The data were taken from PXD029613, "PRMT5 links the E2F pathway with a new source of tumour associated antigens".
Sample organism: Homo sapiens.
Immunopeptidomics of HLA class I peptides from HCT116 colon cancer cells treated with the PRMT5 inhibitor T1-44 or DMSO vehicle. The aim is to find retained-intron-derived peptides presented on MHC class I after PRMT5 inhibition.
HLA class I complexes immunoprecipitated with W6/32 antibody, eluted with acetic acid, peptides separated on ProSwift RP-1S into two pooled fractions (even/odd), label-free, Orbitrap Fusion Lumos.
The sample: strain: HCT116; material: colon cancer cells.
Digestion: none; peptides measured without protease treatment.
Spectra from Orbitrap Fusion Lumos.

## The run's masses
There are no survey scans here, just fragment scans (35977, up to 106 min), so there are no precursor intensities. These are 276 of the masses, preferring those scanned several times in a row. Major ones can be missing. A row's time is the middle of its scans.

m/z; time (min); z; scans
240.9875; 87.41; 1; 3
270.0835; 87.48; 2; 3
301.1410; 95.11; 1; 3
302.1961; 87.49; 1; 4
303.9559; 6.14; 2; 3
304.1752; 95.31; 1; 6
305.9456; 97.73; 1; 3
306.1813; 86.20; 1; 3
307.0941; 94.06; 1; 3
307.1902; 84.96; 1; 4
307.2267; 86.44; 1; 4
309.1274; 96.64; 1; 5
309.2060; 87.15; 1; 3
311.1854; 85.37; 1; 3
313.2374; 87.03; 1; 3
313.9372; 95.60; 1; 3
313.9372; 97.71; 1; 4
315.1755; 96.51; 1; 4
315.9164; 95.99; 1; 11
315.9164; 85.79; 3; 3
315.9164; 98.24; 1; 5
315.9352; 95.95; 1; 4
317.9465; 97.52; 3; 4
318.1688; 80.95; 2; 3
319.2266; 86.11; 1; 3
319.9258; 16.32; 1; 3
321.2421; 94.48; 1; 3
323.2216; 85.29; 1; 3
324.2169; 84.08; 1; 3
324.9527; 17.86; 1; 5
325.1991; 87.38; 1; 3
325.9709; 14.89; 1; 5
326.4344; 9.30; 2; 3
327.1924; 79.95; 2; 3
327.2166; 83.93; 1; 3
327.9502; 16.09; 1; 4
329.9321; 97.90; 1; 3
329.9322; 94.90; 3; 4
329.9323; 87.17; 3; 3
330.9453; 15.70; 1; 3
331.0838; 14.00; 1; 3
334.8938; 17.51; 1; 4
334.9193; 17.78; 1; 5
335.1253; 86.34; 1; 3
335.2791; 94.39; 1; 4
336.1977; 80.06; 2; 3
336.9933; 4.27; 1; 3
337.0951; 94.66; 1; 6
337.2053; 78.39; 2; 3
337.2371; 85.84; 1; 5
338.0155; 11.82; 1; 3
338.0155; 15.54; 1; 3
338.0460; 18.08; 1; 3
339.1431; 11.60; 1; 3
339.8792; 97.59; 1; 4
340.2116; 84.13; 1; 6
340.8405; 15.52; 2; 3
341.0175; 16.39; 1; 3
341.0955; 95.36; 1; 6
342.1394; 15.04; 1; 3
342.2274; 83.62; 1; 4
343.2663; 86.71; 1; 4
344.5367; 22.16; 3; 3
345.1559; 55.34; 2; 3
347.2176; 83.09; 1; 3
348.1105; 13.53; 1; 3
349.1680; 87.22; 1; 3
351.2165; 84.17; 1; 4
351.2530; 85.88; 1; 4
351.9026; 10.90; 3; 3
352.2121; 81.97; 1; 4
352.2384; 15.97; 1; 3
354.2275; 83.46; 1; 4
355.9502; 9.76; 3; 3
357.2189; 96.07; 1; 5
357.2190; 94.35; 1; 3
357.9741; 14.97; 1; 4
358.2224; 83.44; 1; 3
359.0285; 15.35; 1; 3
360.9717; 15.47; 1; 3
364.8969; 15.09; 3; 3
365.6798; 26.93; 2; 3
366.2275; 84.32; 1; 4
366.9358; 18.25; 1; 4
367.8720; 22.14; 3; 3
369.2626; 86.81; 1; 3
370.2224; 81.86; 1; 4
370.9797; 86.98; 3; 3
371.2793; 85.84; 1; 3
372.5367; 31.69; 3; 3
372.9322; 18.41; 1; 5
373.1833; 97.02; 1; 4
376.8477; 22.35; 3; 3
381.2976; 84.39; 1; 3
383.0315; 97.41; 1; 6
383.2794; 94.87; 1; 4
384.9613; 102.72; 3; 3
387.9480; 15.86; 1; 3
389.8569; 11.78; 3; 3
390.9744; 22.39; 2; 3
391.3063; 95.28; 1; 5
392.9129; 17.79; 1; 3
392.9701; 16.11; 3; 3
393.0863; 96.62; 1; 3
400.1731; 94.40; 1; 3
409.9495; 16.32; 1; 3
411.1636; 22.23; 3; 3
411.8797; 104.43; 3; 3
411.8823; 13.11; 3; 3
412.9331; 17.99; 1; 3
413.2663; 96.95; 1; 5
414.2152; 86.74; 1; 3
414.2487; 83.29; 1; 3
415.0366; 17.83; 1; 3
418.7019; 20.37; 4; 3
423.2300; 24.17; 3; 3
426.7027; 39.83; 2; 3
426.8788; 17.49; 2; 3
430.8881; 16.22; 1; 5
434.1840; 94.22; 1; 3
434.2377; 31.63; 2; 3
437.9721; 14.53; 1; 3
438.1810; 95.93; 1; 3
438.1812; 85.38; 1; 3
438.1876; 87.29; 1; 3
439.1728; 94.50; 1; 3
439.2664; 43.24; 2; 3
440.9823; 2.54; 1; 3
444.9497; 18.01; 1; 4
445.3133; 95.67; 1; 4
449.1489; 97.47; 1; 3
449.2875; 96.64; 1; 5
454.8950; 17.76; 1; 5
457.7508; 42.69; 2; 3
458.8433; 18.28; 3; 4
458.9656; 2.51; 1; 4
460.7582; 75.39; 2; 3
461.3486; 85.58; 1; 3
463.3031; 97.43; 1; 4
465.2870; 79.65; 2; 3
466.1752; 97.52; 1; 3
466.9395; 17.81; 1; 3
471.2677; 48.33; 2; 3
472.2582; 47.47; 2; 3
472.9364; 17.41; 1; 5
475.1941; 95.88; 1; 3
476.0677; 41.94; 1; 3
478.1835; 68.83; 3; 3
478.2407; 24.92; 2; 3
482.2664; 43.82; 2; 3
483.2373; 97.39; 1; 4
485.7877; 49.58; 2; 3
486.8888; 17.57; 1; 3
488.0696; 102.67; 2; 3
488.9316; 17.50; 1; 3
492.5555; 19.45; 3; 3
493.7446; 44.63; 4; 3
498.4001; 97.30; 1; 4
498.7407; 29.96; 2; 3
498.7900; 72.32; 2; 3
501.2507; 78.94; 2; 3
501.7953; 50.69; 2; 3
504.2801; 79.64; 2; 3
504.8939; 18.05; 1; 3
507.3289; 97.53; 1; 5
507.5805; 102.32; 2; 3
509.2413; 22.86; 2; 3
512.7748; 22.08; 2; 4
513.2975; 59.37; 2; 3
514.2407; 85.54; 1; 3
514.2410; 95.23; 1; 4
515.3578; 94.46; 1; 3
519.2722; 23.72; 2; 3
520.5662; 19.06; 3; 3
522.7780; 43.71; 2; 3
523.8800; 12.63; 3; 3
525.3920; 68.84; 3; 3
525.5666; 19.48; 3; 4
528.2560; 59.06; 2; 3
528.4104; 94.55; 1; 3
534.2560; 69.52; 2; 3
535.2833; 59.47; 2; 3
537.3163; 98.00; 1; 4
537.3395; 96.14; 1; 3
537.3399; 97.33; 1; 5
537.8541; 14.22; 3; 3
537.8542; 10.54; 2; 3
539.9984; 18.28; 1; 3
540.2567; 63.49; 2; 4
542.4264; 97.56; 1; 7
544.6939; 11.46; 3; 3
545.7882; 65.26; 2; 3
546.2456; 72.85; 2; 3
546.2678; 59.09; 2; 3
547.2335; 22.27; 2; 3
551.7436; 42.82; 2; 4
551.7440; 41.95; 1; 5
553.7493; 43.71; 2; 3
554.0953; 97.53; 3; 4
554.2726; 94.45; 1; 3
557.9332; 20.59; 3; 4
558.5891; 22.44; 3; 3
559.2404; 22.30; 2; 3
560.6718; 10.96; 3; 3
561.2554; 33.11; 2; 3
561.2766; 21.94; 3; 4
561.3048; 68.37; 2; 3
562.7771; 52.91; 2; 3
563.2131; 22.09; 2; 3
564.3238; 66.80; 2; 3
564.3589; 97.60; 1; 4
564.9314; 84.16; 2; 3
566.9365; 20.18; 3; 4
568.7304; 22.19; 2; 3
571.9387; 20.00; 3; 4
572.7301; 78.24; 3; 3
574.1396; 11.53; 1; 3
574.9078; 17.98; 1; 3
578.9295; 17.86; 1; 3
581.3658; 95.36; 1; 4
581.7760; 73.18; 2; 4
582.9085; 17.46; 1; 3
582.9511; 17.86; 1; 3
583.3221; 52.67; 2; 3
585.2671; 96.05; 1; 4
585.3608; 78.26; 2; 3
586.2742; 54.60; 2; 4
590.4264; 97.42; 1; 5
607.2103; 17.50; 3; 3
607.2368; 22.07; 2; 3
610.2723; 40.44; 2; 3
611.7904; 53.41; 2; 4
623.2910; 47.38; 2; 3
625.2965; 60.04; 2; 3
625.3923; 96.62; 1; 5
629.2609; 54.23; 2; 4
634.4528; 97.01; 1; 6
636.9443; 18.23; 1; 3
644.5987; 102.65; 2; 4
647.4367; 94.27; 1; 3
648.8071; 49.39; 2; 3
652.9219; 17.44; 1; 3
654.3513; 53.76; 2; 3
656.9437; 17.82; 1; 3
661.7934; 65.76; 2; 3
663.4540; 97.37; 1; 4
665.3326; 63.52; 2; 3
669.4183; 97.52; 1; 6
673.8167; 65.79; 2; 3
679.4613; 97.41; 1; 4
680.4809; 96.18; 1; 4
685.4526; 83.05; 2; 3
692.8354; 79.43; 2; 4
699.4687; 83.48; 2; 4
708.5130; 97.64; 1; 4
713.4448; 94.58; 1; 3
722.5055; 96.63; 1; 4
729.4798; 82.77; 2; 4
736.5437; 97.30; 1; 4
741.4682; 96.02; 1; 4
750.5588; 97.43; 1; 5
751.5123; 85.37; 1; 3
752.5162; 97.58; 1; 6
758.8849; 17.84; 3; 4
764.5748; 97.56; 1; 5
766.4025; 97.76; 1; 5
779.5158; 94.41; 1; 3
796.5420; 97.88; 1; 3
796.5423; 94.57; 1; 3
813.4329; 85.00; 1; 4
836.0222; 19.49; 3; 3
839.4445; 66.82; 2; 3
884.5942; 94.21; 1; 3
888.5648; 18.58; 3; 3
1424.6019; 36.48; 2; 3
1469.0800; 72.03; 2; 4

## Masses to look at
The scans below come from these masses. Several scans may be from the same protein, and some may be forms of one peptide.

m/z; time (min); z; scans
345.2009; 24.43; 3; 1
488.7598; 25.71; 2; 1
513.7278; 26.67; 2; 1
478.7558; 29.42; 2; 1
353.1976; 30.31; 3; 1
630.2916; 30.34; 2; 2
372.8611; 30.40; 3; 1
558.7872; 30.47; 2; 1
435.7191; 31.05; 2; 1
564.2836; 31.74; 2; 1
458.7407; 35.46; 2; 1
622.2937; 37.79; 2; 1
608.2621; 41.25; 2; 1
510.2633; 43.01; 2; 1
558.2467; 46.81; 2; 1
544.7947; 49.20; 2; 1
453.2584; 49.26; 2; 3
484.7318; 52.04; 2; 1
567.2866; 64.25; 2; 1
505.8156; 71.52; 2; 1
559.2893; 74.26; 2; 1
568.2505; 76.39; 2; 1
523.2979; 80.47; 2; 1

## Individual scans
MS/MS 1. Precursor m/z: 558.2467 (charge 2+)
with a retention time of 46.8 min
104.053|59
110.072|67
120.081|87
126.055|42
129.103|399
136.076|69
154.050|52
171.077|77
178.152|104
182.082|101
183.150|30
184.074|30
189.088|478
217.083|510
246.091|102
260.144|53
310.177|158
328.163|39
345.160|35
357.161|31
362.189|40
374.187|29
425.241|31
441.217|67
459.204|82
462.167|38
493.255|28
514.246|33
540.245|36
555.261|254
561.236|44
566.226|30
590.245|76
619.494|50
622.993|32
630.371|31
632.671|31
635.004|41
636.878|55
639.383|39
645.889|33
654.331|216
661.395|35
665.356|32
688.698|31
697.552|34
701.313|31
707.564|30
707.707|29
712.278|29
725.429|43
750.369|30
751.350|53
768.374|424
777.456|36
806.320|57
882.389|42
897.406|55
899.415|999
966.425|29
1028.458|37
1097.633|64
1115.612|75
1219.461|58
Assignments:
182.082	y1 +Y
310.177	y2 +K
441.217	y3 +M
555.261	y4 +N
654.331	y5 +V
768.374	y6 +N
899.415	y7 +M
1028.458	y8 +E
217.083	b2 +SE
462.167	b4 +MN
561.236	b5 +V
806.320	b7 +NM
751.350	y6-NH3
882.389	y7-NH3
189.088	a2
246.091	int. MN
260.144	int. MK
328.163	int. NVN
345.160	int. MNV
374.187	int. NMK
459.204	int. MNVN
104.053	imm(M)
136.076	imm(Y)
What it could be:
1) SEMNVNMKY: 0.99

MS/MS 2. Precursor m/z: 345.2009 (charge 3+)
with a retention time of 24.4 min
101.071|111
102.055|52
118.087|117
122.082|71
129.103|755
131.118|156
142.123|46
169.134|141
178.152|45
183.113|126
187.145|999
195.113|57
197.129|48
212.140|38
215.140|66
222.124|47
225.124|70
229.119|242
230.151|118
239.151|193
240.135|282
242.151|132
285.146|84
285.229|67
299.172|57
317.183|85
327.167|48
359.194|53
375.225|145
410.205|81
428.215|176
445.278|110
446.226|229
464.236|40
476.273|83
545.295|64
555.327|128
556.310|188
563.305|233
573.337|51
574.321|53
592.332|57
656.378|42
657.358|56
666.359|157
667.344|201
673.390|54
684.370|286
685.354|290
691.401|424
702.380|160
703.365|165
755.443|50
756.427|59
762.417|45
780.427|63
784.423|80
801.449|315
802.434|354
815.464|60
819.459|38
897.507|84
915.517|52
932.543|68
Assignments:
118.087	y1 +V
375.225	y3 +KE
476.273	y4 +T
563.305	y5 +S
691.401	y6 +K
819.459	y7 +Q
932.543	y8 +L
215.140	b2 +TL
229.119	y2-H2O
545.295	y5-H2O
673.390	y6-H2O
801.449	y7-H2O
802.434	y7-NH3
915.517	y8-NH3
197.129	b2-H2O
187.145	a2
299.172	int. KST-H2O
317.183	int. KST
359.194	int. TKE
445.278	int. KSTK
446.226	int. STKE
101.071	imm(Q)
102.055	imm(E)
What it could be:
1) TLQKSTKEV: 0.99

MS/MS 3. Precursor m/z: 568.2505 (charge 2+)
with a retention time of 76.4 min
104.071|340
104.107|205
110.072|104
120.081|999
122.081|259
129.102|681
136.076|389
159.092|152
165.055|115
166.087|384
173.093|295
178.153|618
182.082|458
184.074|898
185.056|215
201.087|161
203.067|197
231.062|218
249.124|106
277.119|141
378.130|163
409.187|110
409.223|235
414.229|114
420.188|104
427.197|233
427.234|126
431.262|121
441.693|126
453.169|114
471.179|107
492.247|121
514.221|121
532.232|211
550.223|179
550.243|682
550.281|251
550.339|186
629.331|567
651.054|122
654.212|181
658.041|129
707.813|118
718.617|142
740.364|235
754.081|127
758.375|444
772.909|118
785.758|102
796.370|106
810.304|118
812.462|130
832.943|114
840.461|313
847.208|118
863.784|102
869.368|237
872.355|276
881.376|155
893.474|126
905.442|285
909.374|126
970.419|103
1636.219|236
Assignments:
166.087	y1 +F
629.331	y5
758.375	y6 +E
905.442	y7 +F
231.062	b2 +DD
378.130	b3 +F
869.368	b7
970.419	b8 +T
249.124	y2-H2O
740.364	y6-H2O
203.067	a2
492.247	int. FESK
120.081	imm(F)
What it could be:
1) DDFESKFTF: 0.99

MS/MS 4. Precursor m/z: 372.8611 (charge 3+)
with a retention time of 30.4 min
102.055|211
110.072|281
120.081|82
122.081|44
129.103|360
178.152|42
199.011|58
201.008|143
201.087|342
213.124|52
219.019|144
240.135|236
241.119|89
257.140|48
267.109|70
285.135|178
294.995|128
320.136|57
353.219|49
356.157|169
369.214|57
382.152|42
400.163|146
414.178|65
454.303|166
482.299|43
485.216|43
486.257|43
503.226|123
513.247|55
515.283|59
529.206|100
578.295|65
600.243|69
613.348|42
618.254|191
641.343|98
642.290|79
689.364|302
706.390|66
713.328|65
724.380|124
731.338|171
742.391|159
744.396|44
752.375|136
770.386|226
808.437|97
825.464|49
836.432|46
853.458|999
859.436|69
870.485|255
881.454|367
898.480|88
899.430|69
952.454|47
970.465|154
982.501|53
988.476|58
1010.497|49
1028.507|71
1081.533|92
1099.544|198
Assignments:
356.157	y3 +HEA
503.226	y4 +F
618.254	y5 +D
731.338	y6 +L
859.436	y7 +K
988.476	y8 +E
898.480	b7
201.087	y2-H2O
485.216	y4-H2O
600.243	y5-H2O
713.328	y6-H2O
970.465	y8-H2O
240.135	b2-H2O
241.119	b2-NH3
369.214	b3-NH3
482.299	b4-NH3
744.396	b6-NH3
881.454	b7-NH3
1010.497	b8-NH3
870.485	a7
400.163	int. DFH
414.178	int. FHE
486.257	int. EKLD
513.247	int. LDFH
529.206	int. DFHE
102.055	imm(E)
110.072	imm(H)
120.081	imm(F)
What it could be:
1) KEKLDFHEA: 0.99

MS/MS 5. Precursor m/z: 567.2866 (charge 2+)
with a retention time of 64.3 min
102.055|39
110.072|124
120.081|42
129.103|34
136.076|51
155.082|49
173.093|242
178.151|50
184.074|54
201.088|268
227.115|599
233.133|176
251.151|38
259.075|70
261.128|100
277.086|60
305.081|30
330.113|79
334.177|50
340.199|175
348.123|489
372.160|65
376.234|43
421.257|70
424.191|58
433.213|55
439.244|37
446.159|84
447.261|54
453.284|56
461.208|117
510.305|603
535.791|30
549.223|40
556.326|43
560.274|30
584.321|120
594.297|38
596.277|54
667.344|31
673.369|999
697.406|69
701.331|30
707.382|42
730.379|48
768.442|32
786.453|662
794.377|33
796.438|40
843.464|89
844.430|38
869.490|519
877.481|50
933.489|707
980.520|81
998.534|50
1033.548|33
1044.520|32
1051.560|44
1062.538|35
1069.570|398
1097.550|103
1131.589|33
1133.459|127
Assignments:
227.115	y2 +HA
340.199	y3 +I
453.284	y4 +L
510.305	y5 +G
673.369	y6 +Y
786.453	y7 +L
933.489	y8 +M(ox)
1062.538	y9 +E
201.088	b2 +AE
348.123	b3 +M(ox)
461.208	b4 +L
794.377	b7 +YGL
1044.520	b9 +IH
869.490	y8-CH4SO
998.534	y9-CH4SO
330.113	b3-H2O
560.274	b5-CH4SO
730.379	b7-CH4SO
843.464	b8-CH4SO
980.520	b9-CH4SO
173.093	a2
433.213	a4
233.133	int. M(ox)L-CO
251.151	int. IH
259.075	int. EM(ox)-H2O
261.128	int. M(ox)L
277.086	int. EM(ox)
334.177	int. LYG
421.257	int. GLIH
424.191	int. M(ox)LY
447.261	int. LYGL
102.055	imm(E)
110.072	imm(H)
136.076	imm(Y)
What it could be:
1) AEM(ox)LYGLIHA: 0.99

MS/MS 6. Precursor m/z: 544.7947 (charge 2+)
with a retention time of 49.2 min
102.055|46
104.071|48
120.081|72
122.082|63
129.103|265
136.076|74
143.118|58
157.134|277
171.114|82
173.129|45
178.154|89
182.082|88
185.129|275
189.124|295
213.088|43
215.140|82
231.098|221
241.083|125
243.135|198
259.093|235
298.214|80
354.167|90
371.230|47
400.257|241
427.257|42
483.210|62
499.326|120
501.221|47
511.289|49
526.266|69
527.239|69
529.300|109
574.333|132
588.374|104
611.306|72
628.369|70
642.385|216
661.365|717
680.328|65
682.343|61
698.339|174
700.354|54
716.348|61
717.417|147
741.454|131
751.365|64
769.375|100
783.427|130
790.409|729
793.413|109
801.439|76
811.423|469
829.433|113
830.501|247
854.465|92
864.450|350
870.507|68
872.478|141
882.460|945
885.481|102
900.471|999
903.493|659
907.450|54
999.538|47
Assignments:
189.124	y2 +VA
588.374	y6
717.417	y7 +E
830.501	y8 +L
259.093	b2 +EE
501.221	b4 +LE
716.348	b6 +KS
829.433	b7 +I
900.471	b8 +A
999.538	b9 +V
171.114	y2-H2O
241.083	b2-H2O
354.167	b3-H2O
483.210	b4-H2O
611.306	b5-H2O
698.339	b6-H2O
811.423	b7-H2O
882.460	b8-H2O
102.055	a1
231.098	a2
801.439	a7
872.478	a8
215.140	int. EL-CO
243.135	int. EL
371.230	int. LEK
400.257	int. KSIA
What it could be:
1) EELEKSIAVA: 0.99
Apparently also in the isolation window: ALLESSLRQA [z=2] - b2 185.129, b3 298.214, b4 427.257, y5 574.333, y6 661.365, y7 790.409, b8 870.507, y8 903.493

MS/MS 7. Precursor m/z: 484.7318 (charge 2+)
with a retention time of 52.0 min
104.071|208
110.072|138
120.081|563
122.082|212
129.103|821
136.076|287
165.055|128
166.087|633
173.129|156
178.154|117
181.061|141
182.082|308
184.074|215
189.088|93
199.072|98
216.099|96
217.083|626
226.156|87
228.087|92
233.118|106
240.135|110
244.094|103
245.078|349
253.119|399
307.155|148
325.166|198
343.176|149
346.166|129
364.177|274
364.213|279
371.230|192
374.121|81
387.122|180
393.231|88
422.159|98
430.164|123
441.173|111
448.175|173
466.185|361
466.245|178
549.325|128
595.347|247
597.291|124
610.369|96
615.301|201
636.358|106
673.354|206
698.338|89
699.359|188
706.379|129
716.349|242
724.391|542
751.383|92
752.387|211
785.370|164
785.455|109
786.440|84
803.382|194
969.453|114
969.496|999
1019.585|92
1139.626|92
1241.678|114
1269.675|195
Assignments:
166.087	y1 +F
253.119	y2 +S
595.347	y5 +KIT
724.391	y6 +E
245.078	b2 +DE
374.121	b3 +E
615.301	b5 +KI
716.349	b6 +T
803.382	b7 +S
706.379	y6-H2O
597.291	b5-H2O
698.338	b6-H2O
785.370	b7-H2O
217.083	a2
371.230	int. EKI
120.081	imm(F)
What it could be:
1) DEEKITSF: 0.99

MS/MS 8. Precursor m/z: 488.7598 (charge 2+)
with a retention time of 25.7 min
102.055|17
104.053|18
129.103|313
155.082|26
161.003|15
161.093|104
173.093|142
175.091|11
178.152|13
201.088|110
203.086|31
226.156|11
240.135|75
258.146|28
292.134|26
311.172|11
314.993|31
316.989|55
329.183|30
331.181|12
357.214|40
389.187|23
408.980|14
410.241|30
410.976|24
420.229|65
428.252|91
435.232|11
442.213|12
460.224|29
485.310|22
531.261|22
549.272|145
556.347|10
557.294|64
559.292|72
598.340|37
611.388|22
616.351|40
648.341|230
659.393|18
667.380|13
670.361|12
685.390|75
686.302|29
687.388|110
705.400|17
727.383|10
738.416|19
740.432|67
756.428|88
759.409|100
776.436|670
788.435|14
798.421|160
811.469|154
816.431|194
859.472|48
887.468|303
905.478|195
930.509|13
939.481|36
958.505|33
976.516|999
Assignments:
161.093	y2 +AA
292.134	y3 +M
420.229	y4 +K
549.272	y5 +E
648.341	y6 +V
776.436	y7 +K
905.478	y8 +E
201.088	b2 +AE
329.183	b3 +K
428.252	b4 +V
557.294	b5 +E
685.390	b6 +K
816.431	b7 +M
887.468	b8 +A
531.261	y5-H2O
759.409	y7-NH3
311.172	b3-H2O
410.241	b4-H2O
667.380	b6-H2O
798.421	b7-H2O
435.232	b8-H2O²⁺
173.093	a2
788.435	a7
859.472	a8
976.516	p
175.091	int. MA-CO
203.086	int. MA
240.135	int. EK-H2O
258.146	int. EK
331.181	int. KMA
357.214	int. EKV
389.187	int. EKM
460.224	int. EKMA
485.310	int. KVEK
102.055	imm(E)
104.053	imm(M)
What it could be:
1) AEKVEKMAA: 0.99

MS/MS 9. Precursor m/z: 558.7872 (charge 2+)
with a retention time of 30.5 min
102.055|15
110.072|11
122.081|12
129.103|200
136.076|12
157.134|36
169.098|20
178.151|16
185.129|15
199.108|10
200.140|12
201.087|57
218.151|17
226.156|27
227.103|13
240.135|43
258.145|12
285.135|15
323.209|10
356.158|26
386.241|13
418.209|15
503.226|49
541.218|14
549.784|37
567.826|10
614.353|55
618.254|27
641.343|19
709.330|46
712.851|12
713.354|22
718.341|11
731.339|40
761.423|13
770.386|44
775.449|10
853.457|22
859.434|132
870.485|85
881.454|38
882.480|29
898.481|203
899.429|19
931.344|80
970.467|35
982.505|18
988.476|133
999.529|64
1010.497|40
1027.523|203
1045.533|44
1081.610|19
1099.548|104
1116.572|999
Same neutral mass as scan 4, in a different charge state and at about the same time. Shared peaks include scan 4's b7, y3, y4, y5, y6, y7 and y8.
Assignments:
356.158	y3 +HEA
503.226	y4 +F
618.254	y5 +D
731.339	y6 +L
859.434	y7 +K
988.476	y8 +E
258.145	b2 +KE
386.241	b3 +K
614.353	b5 +LD
761.423	b6 +F
898.481	b7 +H
1027.523	b8 +E
201.087	y2-H2O
970.467	y8-H2O
240.135	b2-H2O
881.454	b7-NH3
1010.497	b8-NH3
870.485	a7
999.529	a8
549.784	p-H2O²⁺
1116.572	p
102.055	imm(E)
110.072	imm(H)
What it could be:
1) KEKLDFHEA: 0.99

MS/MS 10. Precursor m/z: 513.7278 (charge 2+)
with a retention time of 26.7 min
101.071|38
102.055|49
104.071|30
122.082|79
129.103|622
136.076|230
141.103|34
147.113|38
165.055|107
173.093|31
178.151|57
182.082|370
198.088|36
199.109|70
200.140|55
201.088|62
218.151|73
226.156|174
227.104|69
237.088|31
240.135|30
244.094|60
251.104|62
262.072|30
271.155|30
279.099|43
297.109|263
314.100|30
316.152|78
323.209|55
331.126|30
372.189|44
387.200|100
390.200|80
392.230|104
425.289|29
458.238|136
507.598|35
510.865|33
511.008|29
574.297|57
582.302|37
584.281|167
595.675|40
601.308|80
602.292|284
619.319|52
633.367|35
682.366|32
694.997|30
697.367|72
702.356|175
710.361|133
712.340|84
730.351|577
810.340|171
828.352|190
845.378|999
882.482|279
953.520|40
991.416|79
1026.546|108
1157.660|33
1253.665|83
Assignments:
182.082	y1 +Y
297.109	y2 +D
387.200	b3 +RTE
458.238	b4 +A
602.292	b6 +GS
730.351	b7 +Q
845.378	b8 +D
279.099	y2-H2O
584.281	b6-H2O
712.340	b7-H2O
828.352	b8-NH3
574.297	a6
702.356	a7
173.093	int. EA-CO
201.088	int. EA
244.094	int. QD
331.126	int. SQD
101.071	imm(Q)
102.055	imm(E)
136.076	imm(Y)
What it could be:
1) RTEAGSQDY: 0.90

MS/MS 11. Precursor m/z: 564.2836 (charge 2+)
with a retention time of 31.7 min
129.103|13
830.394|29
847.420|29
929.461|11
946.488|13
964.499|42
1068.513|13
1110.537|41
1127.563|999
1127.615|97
Assignments:
847.420	b7
946.488	b8 +V
830.394	b7-NH3
929.461	b8-NH3
1127.563	p
What it could be:
1) RNRYAGEVY: 0.90

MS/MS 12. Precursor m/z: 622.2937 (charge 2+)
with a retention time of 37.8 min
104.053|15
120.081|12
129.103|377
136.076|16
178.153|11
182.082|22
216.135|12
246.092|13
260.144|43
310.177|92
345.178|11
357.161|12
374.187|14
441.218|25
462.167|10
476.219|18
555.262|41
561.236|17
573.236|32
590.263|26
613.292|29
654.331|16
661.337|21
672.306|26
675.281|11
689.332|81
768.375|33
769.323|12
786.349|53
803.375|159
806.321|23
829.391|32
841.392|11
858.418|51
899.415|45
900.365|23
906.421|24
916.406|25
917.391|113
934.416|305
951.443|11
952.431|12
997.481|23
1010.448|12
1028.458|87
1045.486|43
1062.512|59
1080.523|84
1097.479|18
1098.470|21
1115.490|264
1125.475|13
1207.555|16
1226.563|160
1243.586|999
Against scan 1, this peptide measures about 128.09 Da heavier. Recurring here: scan 1's y1, y2, y3, y4, y5, y6, y7 and y8. Shifted by that mass: scan 1's b2 to 345.178 (b3 here), b4 to 590.263 (b5 here), b5 to 689.332 (b6 here), b7 to 934.416 (b8 here).
Assignments:
182.082	y1 +Y
310.177	y2 +K
441.218	y3 +M
555.262	y4 +N
654.331	y5 +V
768.375	y6 +N
899.415	y7 +M
1028.458	y8 +E
1115.490	y9 +S
216.135	b2 +KS
345.178	b3 +E
476.219	b4 +M
590.263	b5 +N
689.332	b6 +V
803.375	b7 +N
934.416	b8 +M
1062.512	b9 +K
1010.448	y8-H2O
1097.479	y9-H2O
1098.470	y9-NH3
573.236	b5-NH3
672.306	b6-NH3
786.349	b7-NH3
916.406	b8-H2O
917.391	b8-NH3
1045.486	b9-NH3
661.337	a6
906.421	a8
613.292	p-H2O²⁺
1243.586	p
246.092	int. MN
260.144	int. MK
374.187	int. NMK
462.167	int. SEMN
104.053	imm(M)
136.076	imm(Y)
What it could be:
1) KSEMNVNMKY: 0.99

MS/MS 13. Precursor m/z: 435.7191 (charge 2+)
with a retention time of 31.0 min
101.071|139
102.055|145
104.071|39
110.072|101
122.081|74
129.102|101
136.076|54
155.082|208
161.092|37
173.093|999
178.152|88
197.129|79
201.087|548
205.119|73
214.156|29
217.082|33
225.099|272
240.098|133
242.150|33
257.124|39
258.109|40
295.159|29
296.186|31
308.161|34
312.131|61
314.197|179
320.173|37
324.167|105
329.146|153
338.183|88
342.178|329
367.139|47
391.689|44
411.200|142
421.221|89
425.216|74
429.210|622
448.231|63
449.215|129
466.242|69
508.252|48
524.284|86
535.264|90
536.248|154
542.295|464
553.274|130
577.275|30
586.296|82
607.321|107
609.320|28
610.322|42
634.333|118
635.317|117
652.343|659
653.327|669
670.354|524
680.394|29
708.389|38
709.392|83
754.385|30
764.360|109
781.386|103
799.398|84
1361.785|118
Assignments:
205.119	y2 +SV
342.178	y3 +H
429.210	y4 +S
542.295	y5 +L
670.354	y6 +Q
799.398	y7 +E
201.087	b2 +AE
329.146	b3 +Q
324.167	y3-H2O
411.200	y4-H2O
524.284	y5-H2O
652.343	y6-H2O
653.327	y6-NH3
781.386	y7-H2O
391.689	y7-NH3²⁺
173.093	a2
214.156	int. QL-CO
225.099	int. SH
240.098	int. EQ-H2O
242.150	int. QL
258.109	int. EQ
312.131	int. SHS
320.173	int. LSH-H2O
338.183	int. LSH
425.216	int. LSHS
466.242	int. QLSH
101.071	imm(Q)
102.055	imm(E)
110.072	imm(H)
What it could be:
1) AEQLSHSV: 0.99

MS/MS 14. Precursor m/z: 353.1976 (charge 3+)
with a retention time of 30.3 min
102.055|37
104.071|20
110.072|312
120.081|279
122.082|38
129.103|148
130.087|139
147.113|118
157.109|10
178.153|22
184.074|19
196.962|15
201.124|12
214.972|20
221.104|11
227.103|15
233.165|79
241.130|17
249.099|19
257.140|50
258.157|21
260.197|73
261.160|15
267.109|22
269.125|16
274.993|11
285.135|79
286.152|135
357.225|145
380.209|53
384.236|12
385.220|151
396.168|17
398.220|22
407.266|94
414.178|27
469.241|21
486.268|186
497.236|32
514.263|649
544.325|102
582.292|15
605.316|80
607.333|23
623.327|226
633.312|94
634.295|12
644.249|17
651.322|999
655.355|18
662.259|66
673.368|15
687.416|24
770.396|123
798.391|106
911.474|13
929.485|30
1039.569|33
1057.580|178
Assignments:
147.113	y1 +K
260.197	y2 +L
407.266	y3 +F
544.325	y4 +H
673.368	y5 +E
286.152	b2 +RE
385.220	b3 +V
514.263	b4 +E
651.322	b5 +H
798.391	b6 +F
911.474	b7 +L
129.103	y1-H2O
130.087	y1-NH3
655.355	y5-H2O
269.125	b2-NH3
497.236	b4-NH3
633.312	b5-H2O
634.295	b5-NH3
258.157	a2
357.225	a3
486.268	a4
623.327	a5
770.396	a6
1057.580	p
233.165	int. FL-CO
249.099	int. EH-H2O
257.140	int. HF-CO
261.160	int. FL
267.109	int. EH
285.135	int. HF
396.168	int. EHF-H2O
398.220	int. HFL
414.178	int. EHF
102.055	imm(E)
110.072	imm(H)
120.081	imm(F)
What it could be:
1) REVEHFLK: 0.99

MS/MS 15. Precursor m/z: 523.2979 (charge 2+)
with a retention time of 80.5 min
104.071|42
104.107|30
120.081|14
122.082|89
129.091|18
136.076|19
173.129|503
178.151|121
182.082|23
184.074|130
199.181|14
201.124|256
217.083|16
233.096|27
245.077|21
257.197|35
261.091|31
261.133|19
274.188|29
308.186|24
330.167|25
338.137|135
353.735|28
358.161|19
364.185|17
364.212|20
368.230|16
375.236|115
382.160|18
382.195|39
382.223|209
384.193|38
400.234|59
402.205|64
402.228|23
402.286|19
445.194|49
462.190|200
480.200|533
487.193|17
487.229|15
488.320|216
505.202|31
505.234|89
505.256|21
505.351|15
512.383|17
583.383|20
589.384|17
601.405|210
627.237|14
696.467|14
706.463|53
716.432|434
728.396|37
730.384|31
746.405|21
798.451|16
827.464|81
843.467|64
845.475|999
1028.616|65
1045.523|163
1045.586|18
Assignments:
274.188	y2 +RV
375.236	y3 +T
488.320	y4 +L
601.405	y5 +L
716.432	y6 +D
845.475	y7 +E
201.124	b2 +SL
330.167	b3 +E
445.194	b4 +D
827.464	y7-H2O
173.129	a2
1045.586	p
217.083	int. ED-CO
245.077	int. ED
358.161	int. LED
What it could be:
1) SLEDLLTRV: 0.99

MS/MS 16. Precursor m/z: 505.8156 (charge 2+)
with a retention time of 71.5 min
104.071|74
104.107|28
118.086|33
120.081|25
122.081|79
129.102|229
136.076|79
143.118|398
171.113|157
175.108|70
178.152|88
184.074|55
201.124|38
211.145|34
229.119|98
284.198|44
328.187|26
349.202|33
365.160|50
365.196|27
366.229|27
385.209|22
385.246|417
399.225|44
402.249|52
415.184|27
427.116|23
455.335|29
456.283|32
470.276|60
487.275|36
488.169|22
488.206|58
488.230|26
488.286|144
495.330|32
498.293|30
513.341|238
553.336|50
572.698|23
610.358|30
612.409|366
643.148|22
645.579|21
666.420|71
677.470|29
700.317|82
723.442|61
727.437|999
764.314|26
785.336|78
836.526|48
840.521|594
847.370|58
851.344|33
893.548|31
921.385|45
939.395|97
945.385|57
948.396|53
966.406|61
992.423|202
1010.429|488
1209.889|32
Assignments:
118.086	y1 +V
175.108	y2 +G
385.246	y4 +PL
513.341	y5 +K
612.409	y6 +V
727.437	y7 +D
840.521	y8 +I
171.113	b2 +GL
284.198	b3 +I
399.225	b4 +D
498.293	b5 +V
723.442	b7 +KP
836.526	b8 +L
893.548	b9 +G
143.118	a2
201.124	int. ID-CO
211.145	int. PL
229.119	int. ID
328.187	int. IDV
456.283	int. IDVK
What it could be:
1) GLIDVKPLGV: 0.99

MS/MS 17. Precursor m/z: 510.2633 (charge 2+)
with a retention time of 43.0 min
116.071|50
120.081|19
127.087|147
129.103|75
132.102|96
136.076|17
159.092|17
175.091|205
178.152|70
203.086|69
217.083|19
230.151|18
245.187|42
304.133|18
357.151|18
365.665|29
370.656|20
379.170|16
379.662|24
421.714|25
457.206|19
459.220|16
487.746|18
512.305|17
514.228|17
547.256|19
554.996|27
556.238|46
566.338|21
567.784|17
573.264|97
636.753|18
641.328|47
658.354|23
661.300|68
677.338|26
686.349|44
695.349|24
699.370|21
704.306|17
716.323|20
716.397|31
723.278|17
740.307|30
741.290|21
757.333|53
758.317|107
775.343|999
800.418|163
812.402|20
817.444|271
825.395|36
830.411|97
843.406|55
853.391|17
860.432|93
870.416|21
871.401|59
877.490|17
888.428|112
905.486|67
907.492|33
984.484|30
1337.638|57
Assignments:
132.102	y1 +L
245.187	y2 +L
716.397	y6
817.444	y7 +T
203.086	b2 +AM
304.133	b3 +T
547.256	b5 +KD
661.300	b6 +N
775.343	b7 +N
888.428	b8 +L
699.370	y6-NH3
800.418	y7-NH3
757.333	b7-H2O
758.317	b7-NH3
379.170	b7-H2O²⁺
379.662	b7-NH3²⁺
870.416	b8-H2O
871.401	b8-NH3
175.091	a2
860.432	a8
230.151	int. TK
457.206	int. DNNL
459.220	int. TKDN
What it could be:
1) AMTKDNNLL: 0.99

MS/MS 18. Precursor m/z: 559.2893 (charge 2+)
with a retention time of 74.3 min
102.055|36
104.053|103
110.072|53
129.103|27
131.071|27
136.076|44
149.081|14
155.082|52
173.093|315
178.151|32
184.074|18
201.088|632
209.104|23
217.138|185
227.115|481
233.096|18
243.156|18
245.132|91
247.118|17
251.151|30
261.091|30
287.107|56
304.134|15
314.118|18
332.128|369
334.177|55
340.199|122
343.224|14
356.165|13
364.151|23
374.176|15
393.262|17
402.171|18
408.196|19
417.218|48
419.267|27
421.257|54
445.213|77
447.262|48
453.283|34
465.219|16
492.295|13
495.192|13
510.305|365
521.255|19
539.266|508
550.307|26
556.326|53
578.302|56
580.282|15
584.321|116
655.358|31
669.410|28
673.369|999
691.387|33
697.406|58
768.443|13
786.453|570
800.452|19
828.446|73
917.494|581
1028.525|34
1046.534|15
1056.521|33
Relative to scan 5, this peptide measures about 15.99 Da lighter. Recurring here: that scan's b2, y2, y3, y4, y5, y6 and y7. Moved by the same mass: that scan's b3 to 332.128, b4 to 445.213, b9 to 1028.525, y8 to 917.494, y9 to 1046.534.
Assignments:
227.115	y2 +HA
340.199	y3 +I
453.283	y4 +L
510.305	y5 +G
673.369	y6 +Y
786.453	y7 +L
917.494	y8 +M
1046.534	y9 +E
201.088	b2 +AE
332.128	b3 +M
445.213	b4 +L
1028.525	b9
209.104	y2-H2O
314.118	b3-H2O
173.093	a2
304.134	a3
417.218	a4
217.138	int. ML-CO
233.096	int. EM-CO
245.132	int. ML
251.151	int. IH
261.091	int. EM
334.177	int. LYG
356.165	int. EML-H2O
374.176	int. EML
408.196	int. MLY
421.257	int. GLIH
447.262	int. LYGL
465.219	int. MLYG
102.055	imm(E)
104.053	imm(M)
110.072	imm(H)
136.076	imm(Y)
What it could be:
1) AEMLYGLIHA: 0.99

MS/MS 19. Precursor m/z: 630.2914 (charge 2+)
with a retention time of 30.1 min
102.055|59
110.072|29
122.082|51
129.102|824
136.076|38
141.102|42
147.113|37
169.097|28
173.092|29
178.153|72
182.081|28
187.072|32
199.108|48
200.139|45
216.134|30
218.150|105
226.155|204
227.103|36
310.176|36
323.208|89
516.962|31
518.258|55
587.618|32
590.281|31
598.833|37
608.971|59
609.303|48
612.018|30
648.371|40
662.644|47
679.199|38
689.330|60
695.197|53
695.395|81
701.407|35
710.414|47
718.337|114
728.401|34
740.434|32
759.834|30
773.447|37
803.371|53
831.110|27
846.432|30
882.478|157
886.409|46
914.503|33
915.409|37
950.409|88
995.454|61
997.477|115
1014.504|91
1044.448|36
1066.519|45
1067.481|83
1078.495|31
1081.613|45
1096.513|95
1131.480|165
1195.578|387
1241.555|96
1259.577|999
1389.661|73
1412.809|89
Relative to scan 12, the neutral mass is about 16.00 Da heavier. Shared peaks include scan 12's b2, b6, b7, y1 and y2. Shifted by that mass: that scan's b8 to 950.409, b9 to 1078.495, y7 to 915.409, y8 to 1044.448, y9 to 1131.480.
Assignments:
182.081	y1 +Y
310.176	y2 +K
915.409	y7
1044.448	y8 +E
1131.480	y9 +S
216.134	b2 +KS
689.330	b6
803.371	b7 +N
950.409	b8 +M(ox)
1078.495	b9 +K
1067.481	y9-CH4SO
199.108	b2-NH3
886.409	b8-CH4SO
1014.504	b9-CH4SO
1259.577	p
102.055	imm(E)
136.076	imm(Y)
What it could be:
1) KSEMNVNM(ox)KY: 0.90

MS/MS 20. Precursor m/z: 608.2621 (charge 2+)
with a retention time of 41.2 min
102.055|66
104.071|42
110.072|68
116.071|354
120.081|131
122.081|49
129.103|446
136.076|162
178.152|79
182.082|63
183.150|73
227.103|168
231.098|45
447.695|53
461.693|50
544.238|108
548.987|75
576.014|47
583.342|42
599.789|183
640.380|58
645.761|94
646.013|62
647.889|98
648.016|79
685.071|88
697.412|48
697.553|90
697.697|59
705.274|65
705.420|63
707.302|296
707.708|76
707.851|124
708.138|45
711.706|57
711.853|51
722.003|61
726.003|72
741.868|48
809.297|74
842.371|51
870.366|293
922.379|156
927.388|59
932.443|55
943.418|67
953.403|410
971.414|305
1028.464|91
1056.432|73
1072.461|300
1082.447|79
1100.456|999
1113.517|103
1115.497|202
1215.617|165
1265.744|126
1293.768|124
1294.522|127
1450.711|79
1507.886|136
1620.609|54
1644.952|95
Assignments:
116.071	y1 +P
544.238	b4
707.302	b5 +Y
870.366	b6 +Y
971.414	b7 +T
1100.456	b8 +E
227.103	y2-H2O
953.403	b7-H2O
1082.447	b8-H2O
842.371	a6
943.418	a7
1072.461	a8
102.055	imm(E)
136.076	imm(Y)
What it could be:
1) REEEYYTEP: 0.99

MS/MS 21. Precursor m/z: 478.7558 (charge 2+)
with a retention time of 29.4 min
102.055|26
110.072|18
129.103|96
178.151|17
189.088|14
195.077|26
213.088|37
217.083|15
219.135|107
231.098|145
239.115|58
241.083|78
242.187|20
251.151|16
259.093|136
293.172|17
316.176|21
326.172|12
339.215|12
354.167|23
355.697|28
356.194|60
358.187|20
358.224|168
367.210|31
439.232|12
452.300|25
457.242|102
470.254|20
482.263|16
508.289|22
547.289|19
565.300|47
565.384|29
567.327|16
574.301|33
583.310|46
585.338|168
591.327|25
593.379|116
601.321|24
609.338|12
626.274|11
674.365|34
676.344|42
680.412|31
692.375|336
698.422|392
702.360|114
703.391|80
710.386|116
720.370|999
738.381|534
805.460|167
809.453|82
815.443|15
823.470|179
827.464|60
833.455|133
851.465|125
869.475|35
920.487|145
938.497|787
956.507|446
Assignments:
219.135	y2 +IS
356.194	y3 +H
457.242	y4 +T
585.338	y5 +K
293.172	y5²⁺
698.422	y6 +L
827.464	y7 +E
259.093	b2 +EE
601.321	b5 +LKT
738.381	b6 +H
851.465	b7 +I
439.232	y4-H2O
567.327	y5-H2O
680.412	y6-H2O
809.453	y7-H2O
241.083	b2-H2O
354.167	b3-H2O
482.263	b4-H2O
583.310	b5-H2O
720.370	b6-H2O
833.455	b7-H2O
102.055	a1
231.098	a2
710.386	a6
823.470	a7
956.507	p
239.115	int. TH
242.187	int. LK
251.151	int. HI
367.210	int. KTH
110.072	imm(H)
What it could be:
1) EELKTHIS: 0.99

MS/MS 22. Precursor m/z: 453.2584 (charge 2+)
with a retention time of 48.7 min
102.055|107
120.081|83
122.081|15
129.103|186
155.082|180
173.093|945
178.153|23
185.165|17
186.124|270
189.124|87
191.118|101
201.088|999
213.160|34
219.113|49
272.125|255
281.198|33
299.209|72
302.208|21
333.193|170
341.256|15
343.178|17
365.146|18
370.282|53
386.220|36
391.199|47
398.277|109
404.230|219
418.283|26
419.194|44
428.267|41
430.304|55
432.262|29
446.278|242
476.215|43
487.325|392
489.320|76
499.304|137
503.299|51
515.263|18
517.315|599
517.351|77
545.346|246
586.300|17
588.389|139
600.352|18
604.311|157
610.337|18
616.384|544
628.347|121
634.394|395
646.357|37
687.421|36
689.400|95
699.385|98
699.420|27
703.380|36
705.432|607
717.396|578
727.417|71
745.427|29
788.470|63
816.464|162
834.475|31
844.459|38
Assignments:
189.124	y2 +VA
302.208	y3 +I
430.304	y4 +K
487.325	y5 +G
634.394	y6 +F
705.432	y7 +A
834.475	y8 +E
201.088	b2 +AE
272.125	b3 +A
419.194	b4 +F
476.215	b5 +G
604.311	b6 +K
717.396	b7 +I
816.464	b8 +V
586.300	b6-H2O
699.385	b7-H2O
173.093	a2
391.199	a4
689.400	a7
788.470	a8
185.165	int. IV-CO
186.124	int. GK
191.118	int. AF-CO
213.160	int. IV
219.113	int. AF
299.209	int. GKI
333.193	int. FGK
341.256	int. KIV
398.277	int. GKIV
404.230	int. AFGK
446.278	int. FGKI
102.055	imm(E)
120.081	imm(F)
What it could be:
1) AEAFGKIVA: 0.99

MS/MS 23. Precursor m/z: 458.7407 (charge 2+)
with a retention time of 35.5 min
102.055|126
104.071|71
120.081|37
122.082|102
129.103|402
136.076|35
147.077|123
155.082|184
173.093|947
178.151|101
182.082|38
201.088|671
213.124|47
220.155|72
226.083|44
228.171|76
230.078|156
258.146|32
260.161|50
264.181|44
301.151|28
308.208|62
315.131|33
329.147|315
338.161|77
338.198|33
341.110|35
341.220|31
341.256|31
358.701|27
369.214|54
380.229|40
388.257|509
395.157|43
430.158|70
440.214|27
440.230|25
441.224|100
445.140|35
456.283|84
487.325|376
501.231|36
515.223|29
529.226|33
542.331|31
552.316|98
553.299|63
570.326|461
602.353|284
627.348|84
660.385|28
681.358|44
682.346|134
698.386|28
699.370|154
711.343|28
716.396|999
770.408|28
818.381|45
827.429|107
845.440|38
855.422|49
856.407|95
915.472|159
Assignments:
147.077	y2 +GA
260.161	y3 +L
388.257	y4 +K
487.325	y5 +V
602.353	y6 +D
716.396	y7 +N
358.701	y7²⁺
845.440	y8 +E
201.088	b2 +AE
315.131	b3 +N
430.158	b4 +D
529.226	b5 +V
770.408	b7 +KL
827.429	b8 +G
698.386	y7-H2O
699.370	y7-NH3
173.093	a2
501.231	a5
228.171	int. VK
230.078	int. ND
329.147	int. NDV
341.256	int. VKL
456.283	int. DVKL
102.055	imm(E)
What it could be:
1) AENDVKLGA: 0.99

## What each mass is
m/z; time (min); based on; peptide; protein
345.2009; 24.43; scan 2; TLQKSTKEV; TRIM28
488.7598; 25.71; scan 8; AEKVEKMAA; ZNF638
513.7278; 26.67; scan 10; RTEAGSQDY; SMG8
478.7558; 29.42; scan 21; EELKTHIS; XRCC6
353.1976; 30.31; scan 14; REVEHFLK; SLC16A3
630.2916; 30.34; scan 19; KSEMNVNM(ox)KY; MET
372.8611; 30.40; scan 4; KEKLDFHEA; ZNF638
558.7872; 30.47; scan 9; KEKLDFHEA; ZNF638
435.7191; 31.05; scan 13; AEQLSHSV; GSE1
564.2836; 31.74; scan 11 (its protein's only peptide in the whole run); RNRYAGEVY; PI4KA (rests on one peptide)
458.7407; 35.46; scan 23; AENDVKLGA; UBLCP1
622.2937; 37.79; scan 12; KSEMNVNMKY; MET
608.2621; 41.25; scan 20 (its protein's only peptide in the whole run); REEEYYTEP; TXNDC15 (rests on one peptide)
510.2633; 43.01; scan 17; AMTKDNNLL; HSPA8 (or a close relative)
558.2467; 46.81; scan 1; SEMNVNMKY; MET
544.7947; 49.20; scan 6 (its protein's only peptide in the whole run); EELEKSIAVA; STK26 (rests on one peptide)
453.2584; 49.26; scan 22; AEAFGKIVA; TRIM28
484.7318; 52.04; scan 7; DEEKITSF; NBEAL1
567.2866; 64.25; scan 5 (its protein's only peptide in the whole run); AEM(ox)LYGLIHA; CSNK2B (rests on one peptide)
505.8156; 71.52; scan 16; GLIDVKPLGV; UBLCP1
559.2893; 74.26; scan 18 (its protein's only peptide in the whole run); AEMLYGLIHA; CSNK2B (rests on one peptide)
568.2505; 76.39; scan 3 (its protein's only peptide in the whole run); DDFESKFTF; WIPF3 (rests on one peptide)
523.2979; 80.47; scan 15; SLEDLLTRV; BLOC1S4

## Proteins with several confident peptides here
- Scans 1, 12 and 19: 2 peptides of Hepatocyte growth factor receptor (MET, P08581). These scans cover residues 32-41 of its 1390 residues.
- Scans 2 and 22: 2 peptides of Transcription intermediary factor 1-beta (TRIM28, Q13263). These scans cover residues 269-277 and 402-410 of its 835 residues.
- Scans 4, 8 and 9: 2 peptides of Zinc finger protein 638 (ZNF638, Q14966). These scans cover residues 84-92 and 1340-1348 of its 1978 residues.
- Scans 16 and 23: 2 peptides of Ubiquitin-like domain-containing CTD phosphatase 1 (UBLCP1, Q8WVY7). These scans cover residues 55-63 and 225-234 of its 318 residues.